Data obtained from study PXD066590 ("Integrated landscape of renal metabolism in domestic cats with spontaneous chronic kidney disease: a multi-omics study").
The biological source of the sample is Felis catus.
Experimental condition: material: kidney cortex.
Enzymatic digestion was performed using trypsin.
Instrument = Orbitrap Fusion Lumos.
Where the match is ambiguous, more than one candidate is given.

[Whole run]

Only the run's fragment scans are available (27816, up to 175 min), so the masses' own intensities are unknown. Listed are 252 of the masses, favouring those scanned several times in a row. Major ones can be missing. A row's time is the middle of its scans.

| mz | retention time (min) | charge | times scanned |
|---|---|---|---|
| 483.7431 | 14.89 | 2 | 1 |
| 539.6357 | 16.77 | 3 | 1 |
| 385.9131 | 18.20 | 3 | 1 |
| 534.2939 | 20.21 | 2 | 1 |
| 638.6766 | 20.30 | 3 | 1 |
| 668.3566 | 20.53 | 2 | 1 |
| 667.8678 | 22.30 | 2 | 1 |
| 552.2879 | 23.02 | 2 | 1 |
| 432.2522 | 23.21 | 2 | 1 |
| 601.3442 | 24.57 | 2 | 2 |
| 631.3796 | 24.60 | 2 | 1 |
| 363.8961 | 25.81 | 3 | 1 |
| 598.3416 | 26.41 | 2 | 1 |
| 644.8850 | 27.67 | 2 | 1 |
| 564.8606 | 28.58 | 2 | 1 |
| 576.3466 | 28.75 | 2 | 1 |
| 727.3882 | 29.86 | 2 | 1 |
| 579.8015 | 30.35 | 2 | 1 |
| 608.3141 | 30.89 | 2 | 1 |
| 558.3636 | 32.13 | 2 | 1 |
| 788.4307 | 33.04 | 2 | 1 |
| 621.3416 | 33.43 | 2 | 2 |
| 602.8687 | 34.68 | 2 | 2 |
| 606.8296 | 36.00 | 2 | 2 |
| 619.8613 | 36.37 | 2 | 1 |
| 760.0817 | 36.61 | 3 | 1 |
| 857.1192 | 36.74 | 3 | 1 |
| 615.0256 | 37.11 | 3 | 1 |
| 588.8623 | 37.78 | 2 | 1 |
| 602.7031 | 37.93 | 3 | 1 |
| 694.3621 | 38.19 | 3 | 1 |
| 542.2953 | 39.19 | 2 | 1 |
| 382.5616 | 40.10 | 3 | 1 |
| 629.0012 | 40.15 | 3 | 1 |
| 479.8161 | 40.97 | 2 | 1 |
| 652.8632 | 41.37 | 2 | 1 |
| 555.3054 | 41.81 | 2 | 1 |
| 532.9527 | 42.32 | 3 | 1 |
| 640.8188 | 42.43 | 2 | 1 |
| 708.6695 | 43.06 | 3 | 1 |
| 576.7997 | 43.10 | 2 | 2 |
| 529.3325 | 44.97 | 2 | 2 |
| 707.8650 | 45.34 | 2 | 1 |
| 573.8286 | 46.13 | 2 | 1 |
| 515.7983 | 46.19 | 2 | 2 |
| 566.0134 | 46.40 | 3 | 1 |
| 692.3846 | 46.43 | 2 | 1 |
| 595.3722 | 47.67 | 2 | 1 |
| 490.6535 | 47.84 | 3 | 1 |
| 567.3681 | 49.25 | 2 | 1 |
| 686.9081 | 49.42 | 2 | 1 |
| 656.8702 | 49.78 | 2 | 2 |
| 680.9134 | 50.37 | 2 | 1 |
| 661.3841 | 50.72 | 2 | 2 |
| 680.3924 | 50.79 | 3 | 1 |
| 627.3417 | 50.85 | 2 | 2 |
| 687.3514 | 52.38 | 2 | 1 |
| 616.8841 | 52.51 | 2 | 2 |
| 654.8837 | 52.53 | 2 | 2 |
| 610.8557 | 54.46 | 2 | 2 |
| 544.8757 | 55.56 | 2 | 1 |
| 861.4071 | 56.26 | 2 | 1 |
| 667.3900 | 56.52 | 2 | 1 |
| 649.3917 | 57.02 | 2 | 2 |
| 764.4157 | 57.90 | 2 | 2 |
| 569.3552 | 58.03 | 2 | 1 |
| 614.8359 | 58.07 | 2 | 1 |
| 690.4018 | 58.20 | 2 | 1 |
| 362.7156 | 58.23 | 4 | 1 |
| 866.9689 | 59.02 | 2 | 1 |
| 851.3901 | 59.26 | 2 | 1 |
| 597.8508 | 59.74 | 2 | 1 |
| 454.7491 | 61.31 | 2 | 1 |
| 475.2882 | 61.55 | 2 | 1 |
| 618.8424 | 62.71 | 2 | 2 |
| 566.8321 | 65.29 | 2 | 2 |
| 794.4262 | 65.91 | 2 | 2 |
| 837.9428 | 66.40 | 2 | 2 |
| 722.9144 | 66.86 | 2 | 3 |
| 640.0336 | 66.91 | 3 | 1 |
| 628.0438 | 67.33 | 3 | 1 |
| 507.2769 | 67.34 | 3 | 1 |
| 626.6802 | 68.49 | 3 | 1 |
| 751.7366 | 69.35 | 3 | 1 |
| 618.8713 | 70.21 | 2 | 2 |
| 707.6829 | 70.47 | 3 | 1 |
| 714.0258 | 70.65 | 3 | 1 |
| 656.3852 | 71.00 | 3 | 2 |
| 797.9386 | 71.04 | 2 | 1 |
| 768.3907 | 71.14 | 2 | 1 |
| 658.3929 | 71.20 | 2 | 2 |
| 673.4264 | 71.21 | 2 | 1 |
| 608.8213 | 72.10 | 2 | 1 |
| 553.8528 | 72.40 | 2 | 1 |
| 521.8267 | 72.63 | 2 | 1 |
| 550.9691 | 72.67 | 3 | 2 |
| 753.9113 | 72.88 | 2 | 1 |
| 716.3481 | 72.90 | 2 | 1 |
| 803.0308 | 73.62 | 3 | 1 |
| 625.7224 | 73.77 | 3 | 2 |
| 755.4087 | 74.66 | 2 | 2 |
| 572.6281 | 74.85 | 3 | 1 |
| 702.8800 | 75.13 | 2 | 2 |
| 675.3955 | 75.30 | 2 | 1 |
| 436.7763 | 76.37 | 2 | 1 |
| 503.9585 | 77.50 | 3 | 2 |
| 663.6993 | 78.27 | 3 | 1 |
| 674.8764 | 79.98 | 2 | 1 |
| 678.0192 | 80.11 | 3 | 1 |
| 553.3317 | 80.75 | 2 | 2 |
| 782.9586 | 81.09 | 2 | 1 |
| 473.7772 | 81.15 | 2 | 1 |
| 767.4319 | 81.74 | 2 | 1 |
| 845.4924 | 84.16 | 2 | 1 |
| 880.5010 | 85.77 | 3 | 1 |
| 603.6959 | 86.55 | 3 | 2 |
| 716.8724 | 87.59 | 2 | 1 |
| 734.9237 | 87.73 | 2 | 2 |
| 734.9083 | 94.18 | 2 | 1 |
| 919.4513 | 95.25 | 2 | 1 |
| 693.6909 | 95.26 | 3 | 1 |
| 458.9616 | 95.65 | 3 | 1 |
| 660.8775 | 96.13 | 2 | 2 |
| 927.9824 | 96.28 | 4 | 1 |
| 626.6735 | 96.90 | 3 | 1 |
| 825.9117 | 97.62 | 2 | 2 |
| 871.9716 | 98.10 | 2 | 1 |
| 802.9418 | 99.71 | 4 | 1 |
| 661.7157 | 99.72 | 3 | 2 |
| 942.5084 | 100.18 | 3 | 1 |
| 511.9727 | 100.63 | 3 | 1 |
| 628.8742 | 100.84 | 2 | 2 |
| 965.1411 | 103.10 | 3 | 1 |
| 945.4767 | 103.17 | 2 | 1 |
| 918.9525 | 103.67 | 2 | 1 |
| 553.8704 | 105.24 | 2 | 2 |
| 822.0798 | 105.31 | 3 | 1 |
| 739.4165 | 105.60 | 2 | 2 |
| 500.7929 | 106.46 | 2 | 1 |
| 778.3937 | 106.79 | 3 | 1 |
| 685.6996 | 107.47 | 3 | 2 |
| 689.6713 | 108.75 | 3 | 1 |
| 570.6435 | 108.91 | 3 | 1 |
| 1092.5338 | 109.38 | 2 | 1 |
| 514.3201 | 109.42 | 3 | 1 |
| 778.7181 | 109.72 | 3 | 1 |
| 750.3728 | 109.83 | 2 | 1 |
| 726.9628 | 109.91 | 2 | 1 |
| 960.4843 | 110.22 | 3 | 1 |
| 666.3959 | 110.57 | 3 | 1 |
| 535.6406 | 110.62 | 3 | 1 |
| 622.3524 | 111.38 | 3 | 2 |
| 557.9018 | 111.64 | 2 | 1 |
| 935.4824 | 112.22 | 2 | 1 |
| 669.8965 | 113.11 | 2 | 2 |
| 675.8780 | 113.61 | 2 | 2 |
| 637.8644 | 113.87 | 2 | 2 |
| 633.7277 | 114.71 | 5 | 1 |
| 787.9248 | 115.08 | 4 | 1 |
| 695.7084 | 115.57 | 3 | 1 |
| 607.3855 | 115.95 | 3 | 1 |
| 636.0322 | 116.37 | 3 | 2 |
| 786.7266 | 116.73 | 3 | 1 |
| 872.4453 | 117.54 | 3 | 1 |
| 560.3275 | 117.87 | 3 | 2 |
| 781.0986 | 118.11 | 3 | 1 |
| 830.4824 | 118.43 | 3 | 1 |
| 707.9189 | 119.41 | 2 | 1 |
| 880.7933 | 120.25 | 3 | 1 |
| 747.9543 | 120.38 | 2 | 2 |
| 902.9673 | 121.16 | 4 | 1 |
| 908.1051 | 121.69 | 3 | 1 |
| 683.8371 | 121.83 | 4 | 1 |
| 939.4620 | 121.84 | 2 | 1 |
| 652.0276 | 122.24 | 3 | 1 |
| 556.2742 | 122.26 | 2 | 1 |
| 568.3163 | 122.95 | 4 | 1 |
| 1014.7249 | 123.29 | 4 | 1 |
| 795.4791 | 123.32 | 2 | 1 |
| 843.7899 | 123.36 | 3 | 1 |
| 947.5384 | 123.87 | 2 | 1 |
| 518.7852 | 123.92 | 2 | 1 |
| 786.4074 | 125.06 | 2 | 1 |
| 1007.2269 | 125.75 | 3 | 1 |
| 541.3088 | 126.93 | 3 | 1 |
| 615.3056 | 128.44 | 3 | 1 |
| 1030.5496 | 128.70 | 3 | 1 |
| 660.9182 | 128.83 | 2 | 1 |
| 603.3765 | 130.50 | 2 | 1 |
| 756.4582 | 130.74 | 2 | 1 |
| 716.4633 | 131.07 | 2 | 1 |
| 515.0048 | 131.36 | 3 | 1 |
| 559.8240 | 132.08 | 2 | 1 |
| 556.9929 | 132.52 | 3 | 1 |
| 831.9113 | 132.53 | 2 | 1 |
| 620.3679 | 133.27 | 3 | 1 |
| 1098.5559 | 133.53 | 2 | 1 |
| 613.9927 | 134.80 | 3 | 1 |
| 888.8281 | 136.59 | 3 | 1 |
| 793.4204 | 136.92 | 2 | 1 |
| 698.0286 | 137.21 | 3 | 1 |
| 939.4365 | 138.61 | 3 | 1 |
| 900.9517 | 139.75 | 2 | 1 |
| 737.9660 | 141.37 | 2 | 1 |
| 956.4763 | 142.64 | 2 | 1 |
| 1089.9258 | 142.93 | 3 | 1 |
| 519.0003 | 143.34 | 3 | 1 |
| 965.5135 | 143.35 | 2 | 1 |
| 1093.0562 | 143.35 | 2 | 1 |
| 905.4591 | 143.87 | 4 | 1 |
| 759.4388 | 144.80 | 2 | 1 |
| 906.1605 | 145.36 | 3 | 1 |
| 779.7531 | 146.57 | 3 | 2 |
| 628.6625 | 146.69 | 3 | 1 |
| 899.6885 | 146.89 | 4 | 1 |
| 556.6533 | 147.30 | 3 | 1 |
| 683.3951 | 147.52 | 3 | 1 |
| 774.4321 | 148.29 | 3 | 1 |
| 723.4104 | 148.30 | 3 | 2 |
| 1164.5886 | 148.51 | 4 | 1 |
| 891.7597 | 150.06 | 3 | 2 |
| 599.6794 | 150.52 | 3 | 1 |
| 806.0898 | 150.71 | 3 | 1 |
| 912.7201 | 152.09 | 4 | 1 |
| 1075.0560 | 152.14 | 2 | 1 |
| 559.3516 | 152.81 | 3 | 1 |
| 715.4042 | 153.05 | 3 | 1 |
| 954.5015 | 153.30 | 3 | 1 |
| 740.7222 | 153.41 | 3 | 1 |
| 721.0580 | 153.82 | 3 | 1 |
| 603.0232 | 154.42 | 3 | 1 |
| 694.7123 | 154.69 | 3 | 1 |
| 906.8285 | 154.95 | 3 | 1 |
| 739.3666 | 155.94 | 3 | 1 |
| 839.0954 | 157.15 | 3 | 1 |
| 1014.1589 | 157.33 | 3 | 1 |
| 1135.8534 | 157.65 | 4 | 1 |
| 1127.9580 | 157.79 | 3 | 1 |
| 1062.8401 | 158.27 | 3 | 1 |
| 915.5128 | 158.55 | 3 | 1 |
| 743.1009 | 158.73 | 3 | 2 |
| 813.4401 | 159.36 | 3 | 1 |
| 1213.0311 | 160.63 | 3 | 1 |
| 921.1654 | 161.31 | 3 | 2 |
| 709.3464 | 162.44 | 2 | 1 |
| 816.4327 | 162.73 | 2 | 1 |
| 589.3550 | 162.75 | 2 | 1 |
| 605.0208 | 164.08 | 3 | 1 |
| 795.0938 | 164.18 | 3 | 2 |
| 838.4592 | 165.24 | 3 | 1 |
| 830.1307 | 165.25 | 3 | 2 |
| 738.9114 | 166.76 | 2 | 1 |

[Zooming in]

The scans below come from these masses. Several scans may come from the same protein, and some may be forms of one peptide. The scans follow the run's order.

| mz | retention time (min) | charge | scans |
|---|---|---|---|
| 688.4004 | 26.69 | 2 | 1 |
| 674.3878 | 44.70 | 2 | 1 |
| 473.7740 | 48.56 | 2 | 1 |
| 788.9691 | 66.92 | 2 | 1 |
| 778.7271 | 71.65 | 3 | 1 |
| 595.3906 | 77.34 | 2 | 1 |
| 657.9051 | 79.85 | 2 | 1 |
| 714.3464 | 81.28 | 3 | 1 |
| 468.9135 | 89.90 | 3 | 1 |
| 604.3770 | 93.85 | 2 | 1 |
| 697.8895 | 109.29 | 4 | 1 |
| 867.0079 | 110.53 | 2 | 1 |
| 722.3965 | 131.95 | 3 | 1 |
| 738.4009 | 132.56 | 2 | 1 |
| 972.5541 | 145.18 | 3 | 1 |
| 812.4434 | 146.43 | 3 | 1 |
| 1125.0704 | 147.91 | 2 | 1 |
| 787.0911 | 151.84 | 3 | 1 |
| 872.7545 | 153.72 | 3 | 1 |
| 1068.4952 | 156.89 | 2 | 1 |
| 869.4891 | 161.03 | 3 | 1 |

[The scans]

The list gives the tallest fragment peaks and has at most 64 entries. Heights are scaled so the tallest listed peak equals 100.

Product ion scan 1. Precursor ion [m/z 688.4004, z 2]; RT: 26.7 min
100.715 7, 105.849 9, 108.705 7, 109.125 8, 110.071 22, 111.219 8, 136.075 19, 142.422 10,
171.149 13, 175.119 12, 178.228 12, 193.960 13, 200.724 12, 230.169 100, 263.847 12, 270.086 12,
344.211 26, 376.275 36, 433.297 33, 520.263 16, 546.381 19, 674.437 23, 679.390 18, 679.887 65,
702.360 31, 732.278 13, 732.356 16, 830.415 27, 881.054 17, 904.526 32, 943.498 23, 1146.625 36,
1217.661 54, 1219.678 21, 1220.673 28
Best candidate: (tmt)-NQTEQLGK(tmt) (prob. 99%)
Source protein: Saccharopine dehydrogenase (NAD(+), L-glutamate-forming) (AASS, A0ABI7W0N0)
Assignments:
* 230.17 = whole tag
* 344.21 = b1
* 376.28 = y1
* 433.30 = y2
* 546.38 = y3
* 674.44 = y4
* 679.39 = parent-H2O²⁺
* 679.89 = parent-NH3²⁺
* 702.36 = b4
* 830.42 = b5
* 904.53 = y6
* 943.50 = b6

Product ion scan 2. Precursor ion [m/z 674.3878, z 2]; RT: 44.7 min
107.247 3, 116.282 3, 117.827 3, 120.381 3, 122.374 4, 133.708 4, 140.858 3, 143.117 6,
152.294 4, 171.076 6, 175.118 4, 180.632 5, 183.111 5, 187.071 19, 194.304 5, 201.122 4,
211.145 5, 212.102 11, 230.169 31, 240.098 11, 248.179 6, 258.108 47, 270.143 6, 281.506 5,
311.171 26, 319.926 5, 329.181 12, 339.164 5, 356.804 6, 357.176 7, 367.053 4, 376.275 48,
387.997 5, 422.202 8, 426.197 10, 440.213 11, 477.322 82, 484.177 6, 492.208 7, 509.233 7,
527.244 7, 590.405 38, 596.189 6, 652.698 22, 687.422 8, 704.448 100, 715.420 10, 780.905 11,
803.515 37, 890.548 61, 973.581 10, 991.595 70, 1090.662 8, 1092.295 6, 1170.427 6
Best candidate: EGAVTSVNLTK(tmt) (prob. 99%)
Source protein: N-acyl-aliphatic-L-amino acid amidohydrolase (GFUS, A0ABI8A0W7)
Assignments:
* 183.11 = internal VT-H2O
* 187.07 = b2
* 201.12 = internal VT
* 230.17 = whole tag
* 240.10 = b3-H2O
* 258.11 = b3
* 329.18 = a4
* 339.16 = b4-H2O
* 357.18 = b4
* 376.28 = y1
* 440.21 = b5-H2O
* 477.32 = y2
* 527.24 = b6-H2O
* 590.41 = y3
* 687.42 = y4-NH3
* 704.45 = y4
* 803.52 = y5
* 890.55 = y6
* 973.58 = y7-H2O
* 991.60 = y7
* 1090.66 = y8

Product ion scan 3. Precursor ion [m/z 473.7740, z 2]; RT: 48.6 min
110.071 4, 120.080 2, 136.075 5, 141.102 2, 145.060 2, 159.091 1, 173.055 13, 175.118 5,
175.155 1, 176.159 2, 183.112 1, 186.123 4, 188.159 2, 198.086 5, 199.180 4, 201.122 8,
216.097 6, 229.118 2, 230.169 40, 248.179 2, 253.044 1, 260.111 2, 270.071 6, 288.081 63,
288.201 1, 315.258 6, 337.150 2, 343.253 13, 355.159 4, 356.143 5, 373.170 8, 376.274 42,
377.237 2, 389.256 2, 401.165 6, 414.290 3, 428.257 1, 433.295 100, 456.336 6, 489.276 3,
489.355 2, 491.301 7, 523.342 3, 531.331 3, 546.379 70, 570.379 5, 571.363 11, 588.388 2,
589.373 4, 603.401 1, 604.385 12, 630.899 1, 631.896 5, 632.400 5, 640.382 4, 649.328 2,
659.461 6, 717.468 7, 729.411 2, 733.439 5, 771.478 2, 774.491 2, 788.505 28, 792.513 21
Best candidate: DGDILGK(tmt) (prob. 95%)
Source protein: 10 kDa heat shock protein, mitochondrial (A0ABI7YC17)
Assignments:
* 145.06 = a2
* 173.06 = b2
* 201.12 = internal DI-CO
* 229.12 = internal DI
* 230.17 = whole tag
* 270.07 = b3-H2O
* 288.08 = b3
* 373.17 = a4
* 376.27 = y1
* 401.17 = b4
* 433.30 = y2
* 546.38 = y3
* 659.46 = y4
* 774.49 = y5

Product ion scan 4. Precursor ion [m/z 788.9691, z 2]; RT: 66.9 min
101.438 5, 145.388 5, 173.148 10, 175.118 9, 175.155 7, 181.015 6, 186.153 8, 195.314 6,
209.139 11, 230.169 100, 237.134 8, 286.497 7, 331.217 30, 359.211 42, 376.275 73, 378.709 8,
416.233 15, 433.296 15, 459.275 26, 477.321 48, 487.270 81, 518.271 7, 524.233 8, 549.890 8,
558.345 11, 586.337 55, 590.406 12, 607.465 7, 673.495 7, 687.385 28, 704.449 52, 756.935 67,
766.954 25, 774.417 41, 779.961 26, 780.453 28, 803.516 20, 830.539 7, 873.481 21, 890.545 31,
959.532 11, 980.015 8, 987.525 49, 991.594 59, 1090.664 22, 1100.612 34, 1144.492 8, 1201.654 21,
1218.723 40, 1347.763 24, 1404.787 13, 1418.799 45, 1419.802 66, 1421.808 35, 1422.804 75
Relative to scan 2, the neutral mass is about 229.16 Da heavier. Recurring here: that scan's y1, y2, y3, y4, y5, y6, y7 and y8. Moved by the same mass: scan 2's b2 to 416.23, b3 to 487.27, b4 to 586.34.
Best candidate: (tmt)-EGAVTSVNLTK(tmt) (prob. 99%)
Source protein: N-acyl-aliphatic-L-amino acid amidohydrolase (GFUS, A0ABI8A0W7)
Assignments:
* 230.17 = whole tag
* 331.22 = a1
* 359.21 = b1
* 376.28 = y1
* 416.23 = b2
* 459.28 = a3
* 477.32 = y2
* 487.27 = b3
* 558.35 = a4
* 586.34 = b4
* 590.41 = y3
* 687.39 = b5
* 704.45 = y4
* 774.42 = b6
* 779.96 = parent-H2O²⁺
* 780.45 = parent-NH3²⁺
* 803.52 = y5
* 873.48 = b7
* 890.55 = y6
* 959.53 = a8
* 987.53 = b8
* 991.59 = y7
* 1090.66 = y8
* 1100.61 = b9
* 1201.65 = b10
* 1218.72 = y10

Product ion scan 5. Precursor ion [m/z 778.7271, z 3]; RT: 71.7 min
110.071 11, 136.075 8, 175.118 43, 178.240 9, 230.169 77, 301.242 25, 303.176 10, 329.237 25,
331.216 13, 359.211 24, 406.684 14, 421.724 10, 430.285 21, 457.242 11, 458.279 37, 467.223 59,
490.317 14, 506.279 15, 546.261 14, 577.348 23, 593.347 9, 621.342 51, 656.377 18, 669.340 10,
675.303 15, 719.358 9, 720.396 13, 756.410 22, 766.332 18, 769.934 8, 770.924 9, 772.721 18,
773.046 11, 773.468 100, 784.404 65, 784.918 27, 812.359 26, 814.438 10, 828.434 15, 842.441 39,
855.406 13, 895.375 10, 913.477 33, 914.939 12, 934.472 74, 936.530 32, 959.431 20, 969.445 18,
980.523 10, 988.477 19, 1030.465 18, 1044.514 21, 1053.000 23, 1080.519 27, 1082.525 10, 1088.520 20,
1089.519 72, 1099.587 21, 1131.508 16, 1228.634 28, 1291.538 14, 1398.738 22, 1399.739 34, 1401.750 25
Best candidate: (tmt)-EFYGENIK(tmt)ESPDYER (prob. 99%)
Source protein: Aldehyde dehydrogenase (ALDH3A2, A0ABI7XY13)
Assignments:
* 136.08 = Imm-Y
* 175.12 = y1
* 230.17 = whole tag
* 331.22 = a1
* 359.21 = b1
* 467.22 = y3
* 506.28 = b2
* 669.34 = b3
* 720.40 = b8²⁺
* 766.33 = y6
* 772.72 = parent-H2O³⁺
* 773.05 = parent-NH3³⁺
* 784.92 = b9²⁺
* 828.43 = b10²⁺
* 855.41 = b5
* 895.38 = y7
* 914.94 = y13²⁺
* 934.47 = b12²⁺
* 969.45 = b6
* 988.48 = y14²⁺
* 1080.52 = b14²⁺
* 1082.53 = b7

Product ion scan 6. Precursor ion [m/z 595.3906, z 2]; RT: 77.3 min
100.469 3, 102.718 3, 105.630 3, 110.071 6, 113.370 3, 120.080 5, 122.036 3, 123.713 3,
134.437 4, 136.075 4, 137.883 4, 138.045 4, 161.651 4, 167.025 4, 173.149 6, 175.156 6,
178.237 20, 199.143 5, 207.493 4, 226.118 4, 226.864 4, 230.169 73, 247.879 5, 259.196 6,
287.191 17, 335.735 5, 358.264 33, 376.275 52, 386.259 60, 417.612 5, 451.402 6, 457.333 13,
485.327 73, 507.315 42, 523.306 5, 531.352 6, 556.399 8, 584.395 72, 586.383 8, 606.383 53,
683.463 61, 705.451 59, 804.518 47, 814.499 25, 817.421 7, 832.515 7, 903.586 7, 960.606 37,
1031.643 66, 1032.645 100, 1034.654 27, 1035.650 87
Best candidate: (tmt)-GVVVVMK(tmt) (prob. 99%)
Source protein: Large ribosomal subunit protein eL28 (RPL28, A0ABI7YMG0)
Assignments:
* 199.14 = internal VV
* 230.17 = whole tag
* 259.20 = a1
* 287.19 = b1
* 358.26 = a2
* 376.28 = y1
* 386.26 = b2
* 457.33 = a3
* 485.33 = b3
* 507.32 = y2
* 556.40 = a4
* 584.40 = b4
* 586.38 = parent-H2O²⁺
* 606.38 = y3
* 683.46 = b5
* 705.45 = y4
* 804.52 = y5
* 814.50 = b6
* 903.59 = y6

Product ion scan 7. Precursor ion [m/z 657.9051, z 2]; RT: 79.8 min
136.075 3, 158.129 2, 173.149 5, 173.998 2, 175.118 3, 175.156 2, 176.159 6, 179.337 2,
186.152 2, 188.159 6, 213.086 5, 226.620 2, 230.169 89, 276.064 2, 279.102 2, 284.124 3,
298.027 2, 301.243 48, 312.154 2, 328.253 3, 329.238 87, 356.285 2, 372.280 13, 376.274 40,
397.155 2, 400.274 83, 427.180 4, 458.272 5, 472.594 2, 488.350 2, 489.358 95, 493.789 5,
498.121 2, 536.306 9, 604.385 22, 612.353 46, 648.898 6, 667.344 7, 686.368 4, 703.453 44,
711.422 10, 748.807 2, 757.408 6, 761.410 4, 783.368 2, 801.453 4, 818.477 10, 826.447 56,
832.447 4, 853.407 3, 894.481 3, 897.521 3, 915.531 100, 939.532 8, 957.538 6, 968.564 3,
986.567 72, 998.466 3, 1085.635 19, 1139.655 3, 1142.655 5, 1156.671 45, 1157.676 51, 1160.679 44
Best candidate: (tmt)-VAPDVDLK(tmt) (prob. 99%)
Source protein: N-acyl-aliphatic-L-amino acid amidohydrolase (GFUS, A0ABI8A0W7)
Assignments:
* 213.09 = internal PD
* 230.17 = whole tag
* 284.12 = internal APD
* 301.24 = a1
* 312.15 = internal PDV
* 329.24 = b1
* 372.28 = a2
* 376.27 = y1
* 400.27 = b2
* 427.18 = internal PDVD
* 458.27 = y6²⁺
* 489.36 = y2
* 493.79 = y7²⁺
* 604.39 = y3
* 612.35 = b4
* 648.90 = parent-H2O²⁺
* 703.45 = y4
* 711.42 = b5
* 801.45 = y5-NH3
* 818.48 = y5
* 826.45 = b6
* 897.52 = y6-H2O
* 915.53 = y6
* 939.53 = b7
* 968.56 = y7-H2O
* 986.57 = y7

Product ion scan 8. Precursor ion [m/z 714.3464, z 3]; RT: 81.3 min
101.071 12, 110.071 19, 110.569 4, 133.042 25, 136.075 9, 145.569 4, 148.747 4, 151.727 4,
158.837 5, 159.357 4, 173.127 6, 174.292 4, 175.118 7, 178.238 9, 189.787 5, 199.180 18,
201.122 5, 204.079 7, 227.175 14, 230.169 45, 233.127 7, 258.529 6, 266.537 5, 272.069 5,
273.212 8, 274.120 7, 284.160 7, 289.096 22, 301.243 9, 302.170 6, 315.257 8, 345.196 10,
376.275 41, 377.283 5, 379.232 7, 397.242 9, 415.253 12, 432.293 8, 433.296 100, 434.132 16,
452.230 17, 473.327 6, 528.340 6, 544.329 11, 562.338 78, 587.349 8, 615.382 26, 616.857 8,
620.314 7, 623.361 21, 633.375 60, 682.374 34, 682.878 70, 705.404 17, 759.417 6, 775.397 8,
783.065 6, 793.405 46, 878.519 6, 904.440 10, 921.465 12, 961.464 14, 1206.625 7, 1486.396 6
Best candidate: LLSTLC(cam)SADVC(cam)QC(cam)AEGK(tmt) (prob. 99%)
Source protein: C4a anaphylatoxin (A0ABI7YU38)
Assignments:
* 101.07 = Imm-Q
* 133.04 = Imm-C(cam)
* 173.13 = internal LS-CO
* 199.18 = a2
* 201.12 = internal LS
* 227.18 = b2
* 230.17 = whole tag
* 274.12 = internal LC(cam)
* 284.16 = internal LST-H2O
* 289.10 = internal C(cam)Q
* 302.17 = internal LST
* 376.28 = y1
* 397.24 = b4-H2O
* 415.25 = b4
* 433.30 = y2
* 434.13 = internal C(cam)SAD
* 452.23 = y6-H2O²⁺
* 528.34 = b5
* 544.33 = y3-H2O
* 562.34 = y3
* 633.38 = y4
* 775.40 = b7
* 793.41 = y5
* 904.44 = y6-NH3
* 921.47 = y6
* 961.46 = b9

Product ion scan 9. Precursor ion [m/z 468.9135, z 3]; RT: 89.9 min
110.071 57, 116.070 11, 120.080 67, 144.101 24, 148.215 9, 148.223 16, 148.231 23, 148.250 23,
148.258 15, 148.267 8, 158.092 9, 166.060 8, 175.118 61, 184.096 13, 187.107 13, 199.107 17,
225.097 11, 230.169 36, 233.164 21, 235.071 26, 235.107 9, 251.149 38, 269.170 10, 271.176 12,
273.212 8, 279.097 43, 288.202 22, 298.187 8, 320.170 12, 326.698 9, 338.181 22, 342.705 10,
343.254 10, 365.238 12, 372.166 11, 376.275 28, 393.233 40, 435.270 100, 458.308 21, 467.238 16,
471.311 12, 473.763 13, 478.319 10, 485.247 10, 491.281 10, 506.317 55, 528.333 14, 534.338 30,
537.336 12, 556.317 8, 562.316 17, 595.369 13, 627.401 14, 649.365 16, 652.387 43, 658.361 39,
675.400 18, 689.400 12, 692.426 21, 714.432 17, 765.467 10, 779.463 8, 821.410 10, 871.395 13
Best candidate: LHSFVGDDVFLR (prob. 99%)
Source protein: Alpha-1,4 glucan phosphorylase (PYGL, A0ABI7WQR6)
Assignments:
* 110.07 = Imm-H
* 120.08 = Imm-F
* 158.09 = y1-NH3
* 175.12 = y1
* 251.15 = b2
* 271.18 = y2-NH3
* 288.20 = y2
* 320.17 = b3-H2O
* 338.18 = b3
* 372.17 = internal HSF
* 435.27 = y3
* 467.24 = b4-H2O
* 485.25 = b4
* 534.34 = y4
* 649.37 = y5
* 821.41 = y7
* 871.40 = b8

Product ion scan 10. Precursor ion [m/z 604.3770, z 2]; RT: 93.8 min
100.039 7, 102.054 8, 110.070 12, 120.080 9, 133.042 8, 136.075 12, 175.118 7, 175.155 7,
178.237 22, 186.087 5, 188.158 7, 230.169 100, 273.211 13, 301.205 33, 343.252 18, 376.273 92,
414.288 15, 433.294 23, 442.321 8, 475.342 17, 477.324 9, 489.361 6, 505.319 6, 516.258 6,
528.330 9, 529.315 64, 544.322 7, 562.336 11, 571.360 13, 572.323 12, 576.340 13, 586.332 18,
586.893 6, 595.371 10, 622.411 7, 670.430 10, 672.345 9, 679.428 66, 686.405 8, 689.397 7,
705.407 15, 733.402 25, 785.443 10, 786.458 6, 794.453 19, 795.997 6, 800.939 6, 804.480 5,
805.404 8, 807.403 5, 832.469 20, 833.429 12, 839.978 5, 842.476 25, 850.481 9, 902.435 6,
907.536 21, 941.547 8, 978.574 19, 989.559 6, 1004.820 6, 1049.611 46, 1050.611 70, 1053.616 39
Best candidate: (tmt)-ALN(deam)GFVK(tmt) (prob. 99%)
Source protein: Saccharopine dehydrogenase (NAD(+), L-glutamate-forming) (AASS, A0ABI7W0N0)
Assignments:
* 120.08 = Imm-F
* 230.17 = whole tag
* 273.21 = a1
* 301.21 = b1
* 376.27 = y1
* 414.29 = b2
* 475.34 = y2
* 529.32 = b3
* 586.33 = b4
* 595.37 = parent-H2O²⁺
* 622.41 = y3
* 679.43 = y4
* 705.41 = a5
* 733.40 = b5
* 794.45 = y5
* 804.48 = a6
* 832.47 = b6
* 907.54 = y6

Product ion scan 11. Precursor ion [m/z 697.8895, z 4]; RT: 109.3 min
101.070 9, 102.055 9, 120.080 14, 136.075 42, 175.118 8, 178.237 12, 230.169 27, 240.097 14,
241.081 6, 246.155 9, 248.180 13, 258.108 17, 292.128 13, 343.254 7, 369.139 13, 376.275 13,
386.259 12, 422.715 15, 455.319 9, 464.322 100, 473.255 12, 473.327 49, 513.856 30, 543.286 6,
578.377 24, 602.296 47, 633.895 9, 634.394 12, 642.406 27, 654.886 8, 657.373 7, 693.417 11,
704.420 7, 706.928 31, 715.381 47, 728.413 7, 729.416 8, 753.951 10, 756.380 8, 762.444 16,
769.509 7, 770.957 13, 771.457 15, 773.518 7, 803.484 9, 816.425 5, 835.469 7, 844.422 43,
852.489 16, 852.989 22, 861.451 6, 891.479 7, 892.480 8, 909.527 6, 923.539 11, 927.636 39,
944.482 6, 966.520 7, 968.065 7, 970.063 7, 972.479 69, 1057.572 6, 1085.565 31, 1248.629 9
Best candidate: (tmt)-NEELEQLYQEQEVPK(tmt)PK(tmt) (prob. 99%)
Source protein: pyridoxal 5'-phosphate synthase (PNPO, A0ABI8AJ43)
Assignments:
* 101.07 = Imm-Q
* 102.06 = Imm-E
* 136.08 = Imm-Y
* 230.17 = whole tag
* 240.10 = internal EQ-H2O
* 258.11 = internal EQ
* 292.13 = internal YQ
* 376.28 = y1
* 455.32 = y2-H2O
* 464.32 = y4²⁺
* 473.26 = b2
* 473.33 = y2
* 513.86 = y5²⁺
* 578.38 = y6²⁺
* 602.30 = b3
* 633.90 = y7-NH3²⁺
* 634.39 = y7-NH3²⁺ iso1
* 642.41 = y7²⁺
* 706.93 = y8²⁺
* 715.38 = b4
* 762.44 = y9-NH3²⁺
* 770.96 = y9²⁺
* 771.46 = y9²⁺ iso1
* 816.43 = a5
* 844.42 = b5
* 852.49 = y10²⁺
* 852.99 = y10²⁺ iso1
* 927.64 = y4
* 944.48 = a6
* 972.48 = b6
* 1057.57 = a7
* 1085.57 = b7
* 1248.63 = b8

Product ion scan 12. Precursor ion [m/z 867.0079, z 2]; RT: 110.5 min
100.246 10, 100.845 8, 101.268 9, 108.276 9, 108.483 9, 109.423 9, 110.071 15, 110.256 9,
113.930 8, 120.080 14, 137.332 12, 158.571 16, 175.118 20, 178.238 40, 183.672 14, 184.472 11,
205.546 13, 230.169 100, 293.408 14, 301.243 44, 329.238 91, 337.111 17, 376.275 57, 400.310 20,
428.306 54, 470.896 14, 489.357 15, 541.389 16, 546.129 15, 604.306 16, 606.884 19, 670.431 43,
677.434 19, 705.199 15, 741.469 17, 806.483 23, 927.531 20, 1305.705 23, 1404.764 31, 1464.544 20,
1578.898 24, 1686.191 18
Best candidate: (tmt)-VVLEAADESTLK(tmt) (prob. 99%)
Source protein: peptidyl-tRNA hydrolase (PTRHD1, A0ABI7WXJ5)
Assignments:
* 230.17 = whole tag
* 301.24 = a1
* 329.24 = b1
* 376.28 = y1
* 400.31 = a2
* 428.31 = b2
* 489.36 = y2
* 541.39 = b3
* 670.43 = b4
* 677.43 = y4
* 741.47 = b5
* 806.48 = y5
* 927.53 = b7
* 1305.71 = y10
* 1404.76 = y11

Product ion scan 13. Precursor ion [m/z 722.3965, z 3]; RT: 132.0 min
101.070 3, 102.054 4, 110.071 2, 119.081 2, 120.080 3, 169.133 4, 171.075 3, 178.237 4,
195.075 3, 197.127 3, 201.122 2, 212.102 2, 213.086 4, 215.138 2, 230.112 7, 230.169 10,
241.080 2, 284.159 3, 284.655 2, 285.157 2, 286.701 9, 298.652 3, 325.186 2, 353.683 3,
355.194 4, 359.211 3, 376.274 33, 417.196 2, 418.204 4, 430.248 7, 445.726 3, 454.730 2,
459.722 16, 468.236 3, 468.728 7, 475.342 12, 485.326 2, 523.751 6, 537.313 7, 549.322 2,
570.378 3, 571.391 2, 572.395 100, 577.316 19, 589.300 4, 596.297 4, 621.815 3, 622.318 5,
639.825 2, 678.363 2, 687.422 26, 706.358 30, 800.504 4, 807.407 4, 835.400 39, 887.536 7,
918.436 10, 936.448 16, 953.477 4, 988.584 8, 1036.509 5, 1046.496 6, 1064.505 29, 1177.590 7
Best candidate: (tmt)-EAFEETQLTSLDPVK(tmt) (prob. 99%)
Source protein: pyridoxal 5'-phosphate synthase (PNPO, A0ABI8AJ43)
Assignments:
* 101.07 = Imm-Q
* 102.05 = Imm-E
* 120.08 = Imm-F
* 169.13 = internal PV-CO
* 197.13 = internal PV
* 201.12 = internal SL
* 212.10 = internal TQ-H2O
* 213.09 = internal DP
* 215.14 = internal LT
* 230.11 = internal TQ
* 230.17 = whole tag
* 286.70 = y3²⁺
* 359.21 = b1
* 376.27 = y1
* 417.20 = internal TSLD
* 430.25 = b2
* 475.34 = y2
* 549.32 = a3
* 572.40 = y3
* 577.32 = b3
* 678.36 = a4
* 687.42 = y4
* 706.36 = b4
* 800.50 = y5
* 807.41 = a5
* 835.40 = b5
* 887.54 = y6
* 918.44 = b6-H2O
* 936.45 = b6
* 988.58 = y7
* 1036.51 = a7
* 1046.50 = b7-H2O
* 1064.51 = b7
* 1177.59 = b8

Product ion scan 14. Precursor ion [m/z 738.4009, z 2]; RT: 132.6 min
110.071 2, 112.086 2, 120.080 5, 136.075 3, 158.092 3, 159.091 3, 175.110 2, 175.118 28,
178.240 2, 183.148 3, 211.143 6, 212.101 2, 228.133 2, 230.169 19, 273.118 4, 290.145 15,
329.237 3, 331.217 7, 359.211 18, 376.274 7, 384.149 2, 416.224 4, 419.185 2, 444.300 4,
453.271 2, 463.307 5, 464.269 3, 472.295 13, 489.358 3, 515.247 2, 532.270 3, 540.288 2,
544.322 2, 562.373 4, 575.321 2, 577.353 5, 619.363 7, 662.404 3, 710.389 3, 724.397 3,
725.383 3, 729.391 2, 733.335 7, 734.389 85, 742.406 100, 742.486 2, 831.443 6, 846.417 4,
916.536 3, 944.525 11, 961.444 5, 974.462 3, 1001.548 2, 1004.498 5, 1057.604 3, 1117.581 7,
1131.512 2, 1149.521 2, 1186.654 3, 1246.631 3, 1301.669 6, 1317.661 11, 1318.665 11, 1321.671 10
Best candidate: (tmt)-ELFDPIIEDR (prob. 99%)
Source protein: Creatine kinase B-type (CKB, A0ABI7XBY7)
Assignments:
* 112.09 = Imm-R-NH3
* 120.08 = Imm-F
* 158.09 = y1-NH3
* 175.12 = y1
* 183.15 = internal PI-CO
* 211.14 = internal PI
* 230.17 = whole tag
* 273.12 = y2-NH3
* 290.15 = y2
* 331.22 = a1
* 359.21 = b1
* 419.19 = y3
* 444.30 = a2
* 453.27 = internal PIIE
* 472.30 = b2
* 515.25 = y4-NH3
* 532.27 = y4
* 619.36 = b3
* 724.40 = y6-H2O
* 725.38 = y6-NH3
* 729.39 = parent-H2O²⁺
* 734.39 = b4
* 742.41 = y6
* 831.44 = b5
* 916.54 = a6
* 944.53 = b6
* 1004.50 = y8
* 1057.60 = b7
* 1117.58 = y9
* 1186.65 = b8
* 1301.67 = b9

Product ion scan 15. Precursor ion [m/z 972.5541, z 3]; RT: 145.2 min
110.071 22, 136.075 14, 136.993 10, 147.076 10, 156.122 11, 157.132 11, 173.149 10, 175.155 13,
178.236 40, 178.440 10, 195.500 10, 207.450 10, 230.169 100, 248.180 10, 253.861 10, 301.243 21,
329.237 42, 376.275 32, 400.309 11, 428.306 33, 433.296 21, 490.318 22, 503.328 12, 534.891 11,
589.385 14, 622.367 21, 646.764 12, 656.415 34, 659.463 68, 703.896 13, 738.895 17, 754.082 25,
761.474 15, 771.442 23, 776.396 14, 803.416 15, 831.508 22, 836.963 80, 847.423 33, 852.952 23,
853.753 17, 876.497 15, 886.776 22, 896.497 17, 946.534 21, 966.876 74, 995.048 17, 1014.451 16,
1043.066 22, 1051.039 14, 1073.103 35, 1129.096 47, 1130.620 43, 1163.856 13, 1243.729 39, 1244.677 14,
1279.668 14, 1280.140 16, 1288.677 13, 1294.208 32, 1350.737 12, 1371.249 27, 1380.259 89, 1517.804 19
Against scan 3, this peptide measures about 1969.11 Da heavier. Recurring here: that scan's y1, y2 and y4.
Best candidate: (tmt)-VVLDDK(tmt)DYFLFRDGDILGK(tmt) (prob. 99%)
Source protein: 10 kDa heat shock protein, mitochondrial (A0ABI7YC17)
Assignments:
* 136.08 = Imm-Y
* 230.17 = whole tag
* 301.24 = a1
* 329.24 = b1
* 376.28 = y1
* 400.31 = a2
* 428.31 = b2
* 433.30 = y2
* 622.37 = b7²⁺
* 656.42 = b4
* 659.46 = y4
* 703.90 = b8²⁺
* 771.44 = b5
* 831.51 = y6
* 836.96 = y12²⁺
* 946.53 = y7
* 966.88 = parent-NH3³⁺
* 1043.07 = b13²⁺
* 1073.10 = y14²⁺
* 1129.10 = b15²⁺
* 1130.62 = y15²⁺
* 1243.73 = b7
* 1244.68 = y17²⁺
* 1294.21 = y18²⁺

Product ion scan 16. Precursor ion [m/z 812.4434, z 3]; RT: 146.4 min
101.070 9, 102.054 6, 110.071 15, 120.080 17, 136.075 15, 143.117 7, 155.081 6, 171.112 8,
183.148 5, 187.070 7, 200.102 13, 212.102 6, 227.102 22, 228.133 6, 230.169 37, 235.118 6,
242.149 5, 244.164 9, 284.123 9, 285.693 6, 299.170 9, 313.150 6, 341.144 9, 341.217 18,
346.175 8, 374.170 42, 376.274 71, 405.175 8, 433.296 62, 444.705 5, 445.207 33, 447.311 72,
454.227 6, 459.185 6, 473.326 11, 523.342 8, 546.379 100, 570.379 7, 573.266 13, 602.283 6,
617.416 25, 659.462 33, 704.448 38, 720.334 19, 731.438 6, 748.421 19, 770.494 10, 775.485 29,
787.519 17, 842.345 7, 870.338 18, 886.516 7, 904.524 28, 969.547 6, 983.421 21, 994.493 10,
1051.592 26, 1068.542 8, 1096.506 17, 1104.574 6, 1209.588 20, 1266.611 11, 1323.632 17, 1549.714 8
Best candidate: DAESC(cam)GLHLLLGGPEVQLVAK(tmt) (prob. 99%)
Source protein: C4a anaphylatoxin (A0ABI7YU38)
Assignments:
* 101.07 = Imm-Q
* 102.05 = Imm-E
* 110.07 = Imm-H
* 143.12 = internal GL-CO
* 155.08 = internal GP
* 171.11 = internal GL
* 187.07 = b2
* 212.10 = internal GGP
* 227.10 = internal PE
* 228.13 = internal VQ
* 230.17 = whole tag
* 242.15 = internal QL
* 284.12 = internal GPE
* 341.14 = internal GGPE
* 341.22 = internal VQL
* 376.27 = y1
* 447.31 = y2
* 454.23 = internal PEVQ
* 546.38 = y3
* 659.46 = y4
* 770.49 = y5-NH3
* 787.52 = y5
* 842.35 = a8
* 870.34 = b8
* 983.42 = b9
* 1051.59 = y18-H2O²⁺
* 1096.51 = b10
* 1209.59 = b11
* 1266.61 = b12
* 1323.63 = b13
* 1549.71 = b15

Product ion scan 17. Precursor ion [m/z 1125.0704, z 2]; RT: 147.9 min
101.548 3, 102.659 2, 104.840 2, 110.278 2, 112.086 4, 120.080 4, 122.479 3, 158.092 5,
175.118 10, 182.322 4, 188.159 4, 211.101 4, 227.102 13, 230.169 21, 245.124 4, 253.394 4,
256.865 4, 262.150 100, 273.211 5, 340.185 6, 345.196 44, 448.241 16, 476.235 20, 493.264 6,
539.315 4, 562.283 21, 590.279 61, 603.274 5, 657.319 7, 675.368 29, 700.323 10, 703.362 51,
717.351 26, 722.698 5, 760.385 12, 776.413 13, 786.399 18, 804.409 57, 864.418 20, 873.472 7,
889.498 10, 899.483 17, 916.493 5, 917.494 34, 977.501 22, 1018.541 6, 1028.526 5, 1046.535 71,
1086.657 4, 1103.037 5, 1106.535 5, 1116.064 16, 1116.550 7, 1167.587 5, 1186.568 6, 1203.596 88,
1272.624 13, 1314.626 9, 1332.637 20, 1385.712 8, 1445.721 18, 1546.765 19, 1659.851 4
Best candidate: (tmt)-DMNLTLEPEIFPAATDSR (prob. 99%)
Source protein: N-acyl-aliphatic-L-amino acid amidohydrolase (GFUS, A0ABI8A0W7)
Assignments:
* 112.09 = Imm-R-NH3
* 120.08 = Imm-F
* 158.09 = y1-NH3
* 175.12 = y1
* 227.10 = internal EP
* 230.17 = whole tag
* 245.12 = y2-NH3
* 262.15 = y2
* 340.19 = internal LEP
* 345.20 = b1
* 448.24 = a2
* 476.24 = b2
* 562.28 = a3
* 590.28 = b3
* 603.27 = y6-NH3
* 675.37 = a4
* 700.32 = y7-NH3
* 703.36 = b4
* 717.35 = y7
* 776.41 = a5
* 786.40 = b5-H2O
* 804.41 = b5
* 864.42 = y8
* 889.50 = a6
* 899.48 = b6-H2O
* 917.49 = b6
* 977.50 = y9
* 1018.54 = a7
* 1028.53 = b7-H2O
* 1046.54 = b7
* 1106.54 = y10
* 1116.06 = parent-H2O²⁺
* 1116.55 = parent-NH3²⁺
* 1186.57 = y11-NH3
* 1203.60 = y11
* 1272.62 = b9
* 1314.63 = y12-H2O
* 1332.64 = y12
* 1385.71 = b10
* 1445.72 = y13
* 1546.77 = y14
* 1659.85 = y15

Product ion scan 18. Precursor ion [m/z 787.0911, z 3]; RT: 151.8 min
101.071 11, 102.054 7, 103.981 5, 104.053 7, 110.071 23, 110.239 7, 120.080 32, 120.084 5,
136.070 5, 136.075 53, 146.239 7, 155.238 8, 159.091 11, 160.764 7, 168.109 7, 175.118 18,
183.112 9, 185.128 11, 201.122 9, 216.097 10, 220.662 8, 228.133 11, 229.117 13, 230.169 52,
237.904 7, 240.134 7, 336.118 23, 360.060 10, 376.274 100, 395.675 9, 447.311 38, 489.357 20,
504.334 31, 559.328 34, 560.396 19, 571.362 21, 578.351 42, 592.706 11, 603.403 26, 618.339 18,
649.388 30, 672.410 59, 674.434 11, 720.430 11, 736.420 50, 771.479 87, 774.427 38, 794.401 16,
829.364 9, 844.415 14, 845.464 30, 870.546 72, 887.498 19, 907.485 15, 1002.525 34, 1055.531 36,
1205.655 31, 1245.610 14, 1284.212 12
Best candidate: (tmt)-TIDLVVYGDVN(deam)GFSAMAK(tmt) (prob. 90%)
Source protein: Saccharopine dehydrogenase (NAD(+), L-glutamate-forming) (AASS, A0ABI7W0N0)
Assignments:
* 104.05 = Imm-M
* 120.08 = Imm-F
* 136.08 = Imm-Y
* 201.12 = internal ID-CO
* 229.12 = internal ID
* 230.17 = whole tag
* 336.12 = internal YGD
* 376.27 = y1
* 447.31 = y2
* 559.33 = b3
* 578.35 = y3
* 649.39 = y4
* 672.41 = b4
* 736.42 = y5
* 771.48 = b5
* 870.55 = b6
* 1055.53 = y8
* 1205.66 = b9

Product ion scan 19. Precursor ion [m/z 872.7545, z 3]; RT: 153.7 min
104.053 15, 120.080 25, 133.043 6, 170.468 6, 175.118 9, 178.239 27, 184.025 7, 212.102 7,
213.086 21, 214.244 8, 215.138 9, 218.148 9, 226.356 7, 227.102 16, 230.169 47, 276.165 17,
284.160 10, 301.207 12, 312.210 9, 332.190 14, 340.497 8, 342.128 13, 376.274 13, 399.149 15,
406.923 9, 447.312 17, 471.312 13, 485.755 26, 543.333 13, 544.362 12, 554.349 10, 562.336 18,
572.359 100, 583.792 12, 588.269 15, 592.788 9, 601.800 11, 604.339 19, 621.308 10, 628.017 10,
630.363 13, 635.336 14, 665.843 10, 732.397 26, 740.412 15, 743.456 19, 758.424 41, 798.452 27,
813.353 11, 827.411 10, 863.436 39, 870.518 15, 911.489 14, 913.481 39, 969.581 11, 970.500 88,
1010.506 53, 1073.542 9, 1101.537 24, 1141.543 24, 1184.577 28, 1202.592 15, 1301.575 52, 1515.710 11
Best candidate: (tmt)-ALGTPEDGMTLC(cam)MFMQNTLTR (prob. 99%)
Source protein: Ethylmalonyl-CoA decarboxylase (ECHDC1, A0ABI7XGP5)
Assignments:
* 104.05 = Imm-M
* 120.08 = Imm-F
* 133.04 = Imm-C(cam)
* 175.12 = y1
* 215.14 = internal TL
* 227.10 = internal PE
* 230.17 = whole tag
* 276.17 = y2
* 301.21 = b1
* 342.13 = internal PED
* 399.15 = internal PEDG
* 471.31 = b3
* 544.36 = a4
* 554.35 = b4-H2O
* 572.36 = b4
* 604.34 = y5
* 732.40 = y6
* 798.45 = b6
* 863.44 = y7
* 913.48 = b7
* 970.50 = b8
* 1010.51 = y8
* 1073.54 = a9
* 1101.54 = b9
* 1141.54 = y9
* 1184.58 = b10-H2O
* 1202.59 = b10
* 1301.58 = y10
* 1515.71 = y12

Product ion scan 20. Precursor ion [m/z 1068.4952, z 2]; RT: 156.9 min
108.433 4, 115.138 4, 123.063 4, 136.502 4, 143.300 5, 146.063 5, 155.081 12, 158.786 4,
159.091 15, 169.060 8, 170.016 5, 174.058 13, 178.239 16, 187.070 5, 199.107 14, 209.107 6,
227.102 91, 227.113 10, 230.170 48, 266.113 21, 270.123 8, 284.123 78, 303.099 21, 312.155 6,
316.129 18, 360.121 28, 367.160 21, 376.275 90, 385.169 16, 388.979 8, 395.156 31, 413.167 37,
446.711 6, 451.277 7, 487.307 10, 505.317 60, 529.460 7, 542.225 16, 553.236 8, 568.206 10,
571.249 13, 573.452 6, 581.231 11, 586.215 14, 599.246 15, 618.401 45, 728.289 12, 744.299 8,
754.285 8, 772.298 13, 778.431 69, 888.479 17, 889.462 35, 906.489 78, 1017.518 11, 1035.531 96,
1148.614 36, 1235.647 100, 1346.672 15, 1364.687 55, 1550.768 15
Best candidate: (ac)-MEGPEWESLEQC(cam)LEK(tmt) (prob. 99%)
Source protein: CN hydrolase domain-containing protein (UPB1, A0ABI8A9B9)
Assignments:
* 146.06 = a1
* 155.08 = internal GP
* 159.09 = Imm-W
* 169.06 = internal EG-H2O
* 174.06 = b1
* 187.07 = internal EG
* 199.11 = internal PE-CO
* 227.10 = internal PE
* 230.17 = whole tag
* 266.11 = internal EGP-H2O
* 284.12 = internal EGP
* 303.10 = b2
* 316.13 = internal EW
* 360.12 = b3
* 376.28 = y1
* 413.17 = internal EGPE
* 487.31 = y2-H2O
* 505.32 = y2
* 542.23 = internal PEWE
* 568.21 = b5-H2O
* 586.22 = b5
* 618.40 = y3
* 744.30 = a6
* 754.29 = b6-H2O
* 772.30 = b6
* 778.43 = y4
* 888.48 = y5-H2O
* 889.46 = y5-NH3
* 906.49 = y5
* 1017.52 = y6-H2O
* 1035.53 = y6
* 1148.61 = y7
* 1235.65 = y8
* 1346.67 = y9-H2O
* 1364.69 = y9
* 1550.77 = y10

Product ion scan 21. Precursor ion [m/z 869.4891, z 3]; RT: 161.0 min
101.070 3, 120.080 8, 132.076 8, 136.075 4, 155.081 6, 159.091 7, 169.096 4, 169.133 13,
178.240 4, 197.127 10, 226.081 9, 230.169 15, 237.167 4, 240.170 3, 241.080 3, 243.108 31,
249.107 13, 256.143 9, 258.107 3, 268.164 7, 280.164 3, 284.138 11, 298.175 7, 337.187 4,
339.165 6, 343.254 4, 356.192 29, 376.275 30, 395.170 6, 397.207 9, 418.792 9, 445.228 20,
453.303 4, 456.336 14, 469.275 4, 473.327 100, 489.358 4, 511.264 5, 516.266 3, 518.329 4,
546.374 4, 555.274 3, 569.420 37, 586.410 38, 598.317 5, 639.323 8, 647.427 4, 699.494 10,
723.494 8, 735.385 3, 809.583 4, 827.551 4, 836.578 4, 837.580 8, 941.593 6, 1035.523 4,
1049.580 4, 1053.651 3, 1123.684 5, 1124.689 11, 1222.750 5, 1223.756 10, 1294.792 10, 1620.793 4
Best candidate: NQLIEQFPGIEPWLNQILPK(tmt) (prob. 99%)
Source protein: Malignant T-cell-amplified sequence (MCTS1, A0ABI7XMZ8)
Assignments:
* 101.07 = Imm-Q
* 120.08 = Imm-F
* 155.08 = internal PG
* 159.09 = Imm-W
* 226.08 = b2-NH3
* 230.17 = whole tag
* 237.17 = y2²⁺
* 243.11 = b2
* 256.14 = internal PW-CO
* 258.11 = internal EQ
* 268.16 = internal PGI
* 284.14 = internal PW
* 339.17 = b3-NH3
* 356.19 = b3
* 376.28 = y1
* 397.21 = internal PGIE
* 469.28 = b4
* 473.33 = y2
* 511.26 = internal PWLN
* 586.41 = y3
* 598.32 = b5
* 639.32 = internal PWLNQ
* 699.49 = y4
* 827.55 = y5
* 941.59 = y6

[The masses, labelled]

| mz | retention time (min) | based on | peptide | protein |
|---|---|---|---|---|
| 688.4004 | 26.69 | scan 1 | (tmt)-NQTEQLGK(tmt) | AASS |
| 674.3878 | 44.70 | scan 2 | EGAVTSVNLTK(tmt) | GFUS |
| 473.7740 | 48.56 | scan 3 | DGDILGK(tmt) | 10 kDa heat shock protein, mitochondrial (A0ABI7YC17) |
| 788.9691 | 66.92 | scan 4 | (tmt)-EGAVTSVNLTK(tmt) | GFUS |
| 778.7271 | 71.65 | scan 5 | (tmt)-EFYGENIK(tmt)ESPDYER | ALDH3A2 |
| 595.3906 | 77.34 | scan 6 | (tmt)-GVVVVMK(tmt) | RPL28 |
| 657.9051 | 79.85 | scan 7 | (tmt)-VAPDVDLK(tmt) | GFUS |
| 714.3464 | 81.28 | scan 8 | LLSTLC(cam)SADVC(cam)QC(cam)AEGK(tmt) | C4a anaphylatoxin (A0ABI7YU38) |
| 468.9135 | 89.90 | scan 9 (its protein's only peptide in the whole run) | LHSFVGDDVFLR | PYGL (rests on one peptide) |
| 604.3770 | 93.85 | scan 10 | (tmt)-ALN(deam)GFVK(tmt) | AASS |
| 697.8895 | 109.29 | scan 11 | (tmt)-NEELEQLYQEQEVPK(tmt)PK(tmt) | PNPO |
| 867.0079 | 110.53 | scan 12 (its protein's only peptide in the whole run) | (tmt)-VVLEAADESTLK(tmt) | PTRHD1 (rests on one peptide) |
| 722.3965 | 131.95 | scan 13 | (tmt)-EAFEETQLTSLDPVK(tmt) | PNPO |
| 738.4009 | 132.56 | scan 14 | (tmt)-ELFDPIIEDR | CKB |
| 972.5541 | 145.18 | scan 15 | (tmt)-VVLDDK(tmt)DYFLFRDGDILGK(tmt) | 10 kDa heat shock protein, mitochondrial (A0ABI7YC17) |
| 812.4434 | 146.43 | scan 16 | DAESC(cam)GLHLLLGGPEVQLVAK(tmt) | C4a anaphylatoxin (A0ABI7YU38) |
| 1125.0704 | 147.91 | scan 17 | (tmt)-DMNLTLEPEIFPAATDSR | GFUS |
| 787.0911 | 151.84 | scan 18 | (tmt)-TIDLVVYGDVN(deam)GFSAMAK(tmt) | AASS |
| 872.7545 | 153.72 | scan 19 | (tmt)-ALGTPEDGMTLC(cam)MFMQNTLTR | ECHDC1 |
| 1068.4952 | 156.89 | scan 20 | (ac)-MEGPEWESLEQC(cam)LEK(tmt) | UPB1 |
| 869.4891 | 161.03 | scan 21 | NQLIEQFPGIEPWLNQILPK(tmt) | MCTS1 |

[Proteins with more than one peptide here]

- Scans 1, 10 and 18: 3 peptides of Saccharopine dehydrogenase (NAD(+), L-glutamate-forming) (AASS, A0ABI7W0N0). These scans cover residues 588-595, 806-812 and 928-945 of its 999 residues.
- Scans 2, 4, 7 and 17: 3 peptides of N-acyl-aliphatic-L-amino acid amidohydrolase (GFUS, A0ABI8A0W7). These scans cover residues 295-305, 327-334 and 383-400 of its 458 residues.
- Scans 3 and 15: 2 peptides of 10 kDa heat shock protein, mitochondrial (A0ABI7YC17). These scans cover residues 212-230 of its 233 residues.
- Scans 8 and 16: 2 peptides of C4a anaphylatoxin (A0ABI7YU38). These scans cover residues 198-218 and 1682-1698 of its 1848 residues.
- Scans 11 and 13: 2 peptides of pyridoxal 5'-phosphate synthase (PNPO, A0ABI8AJ43). These scans cover residues 45-59 and 187-203 of its 260 residues.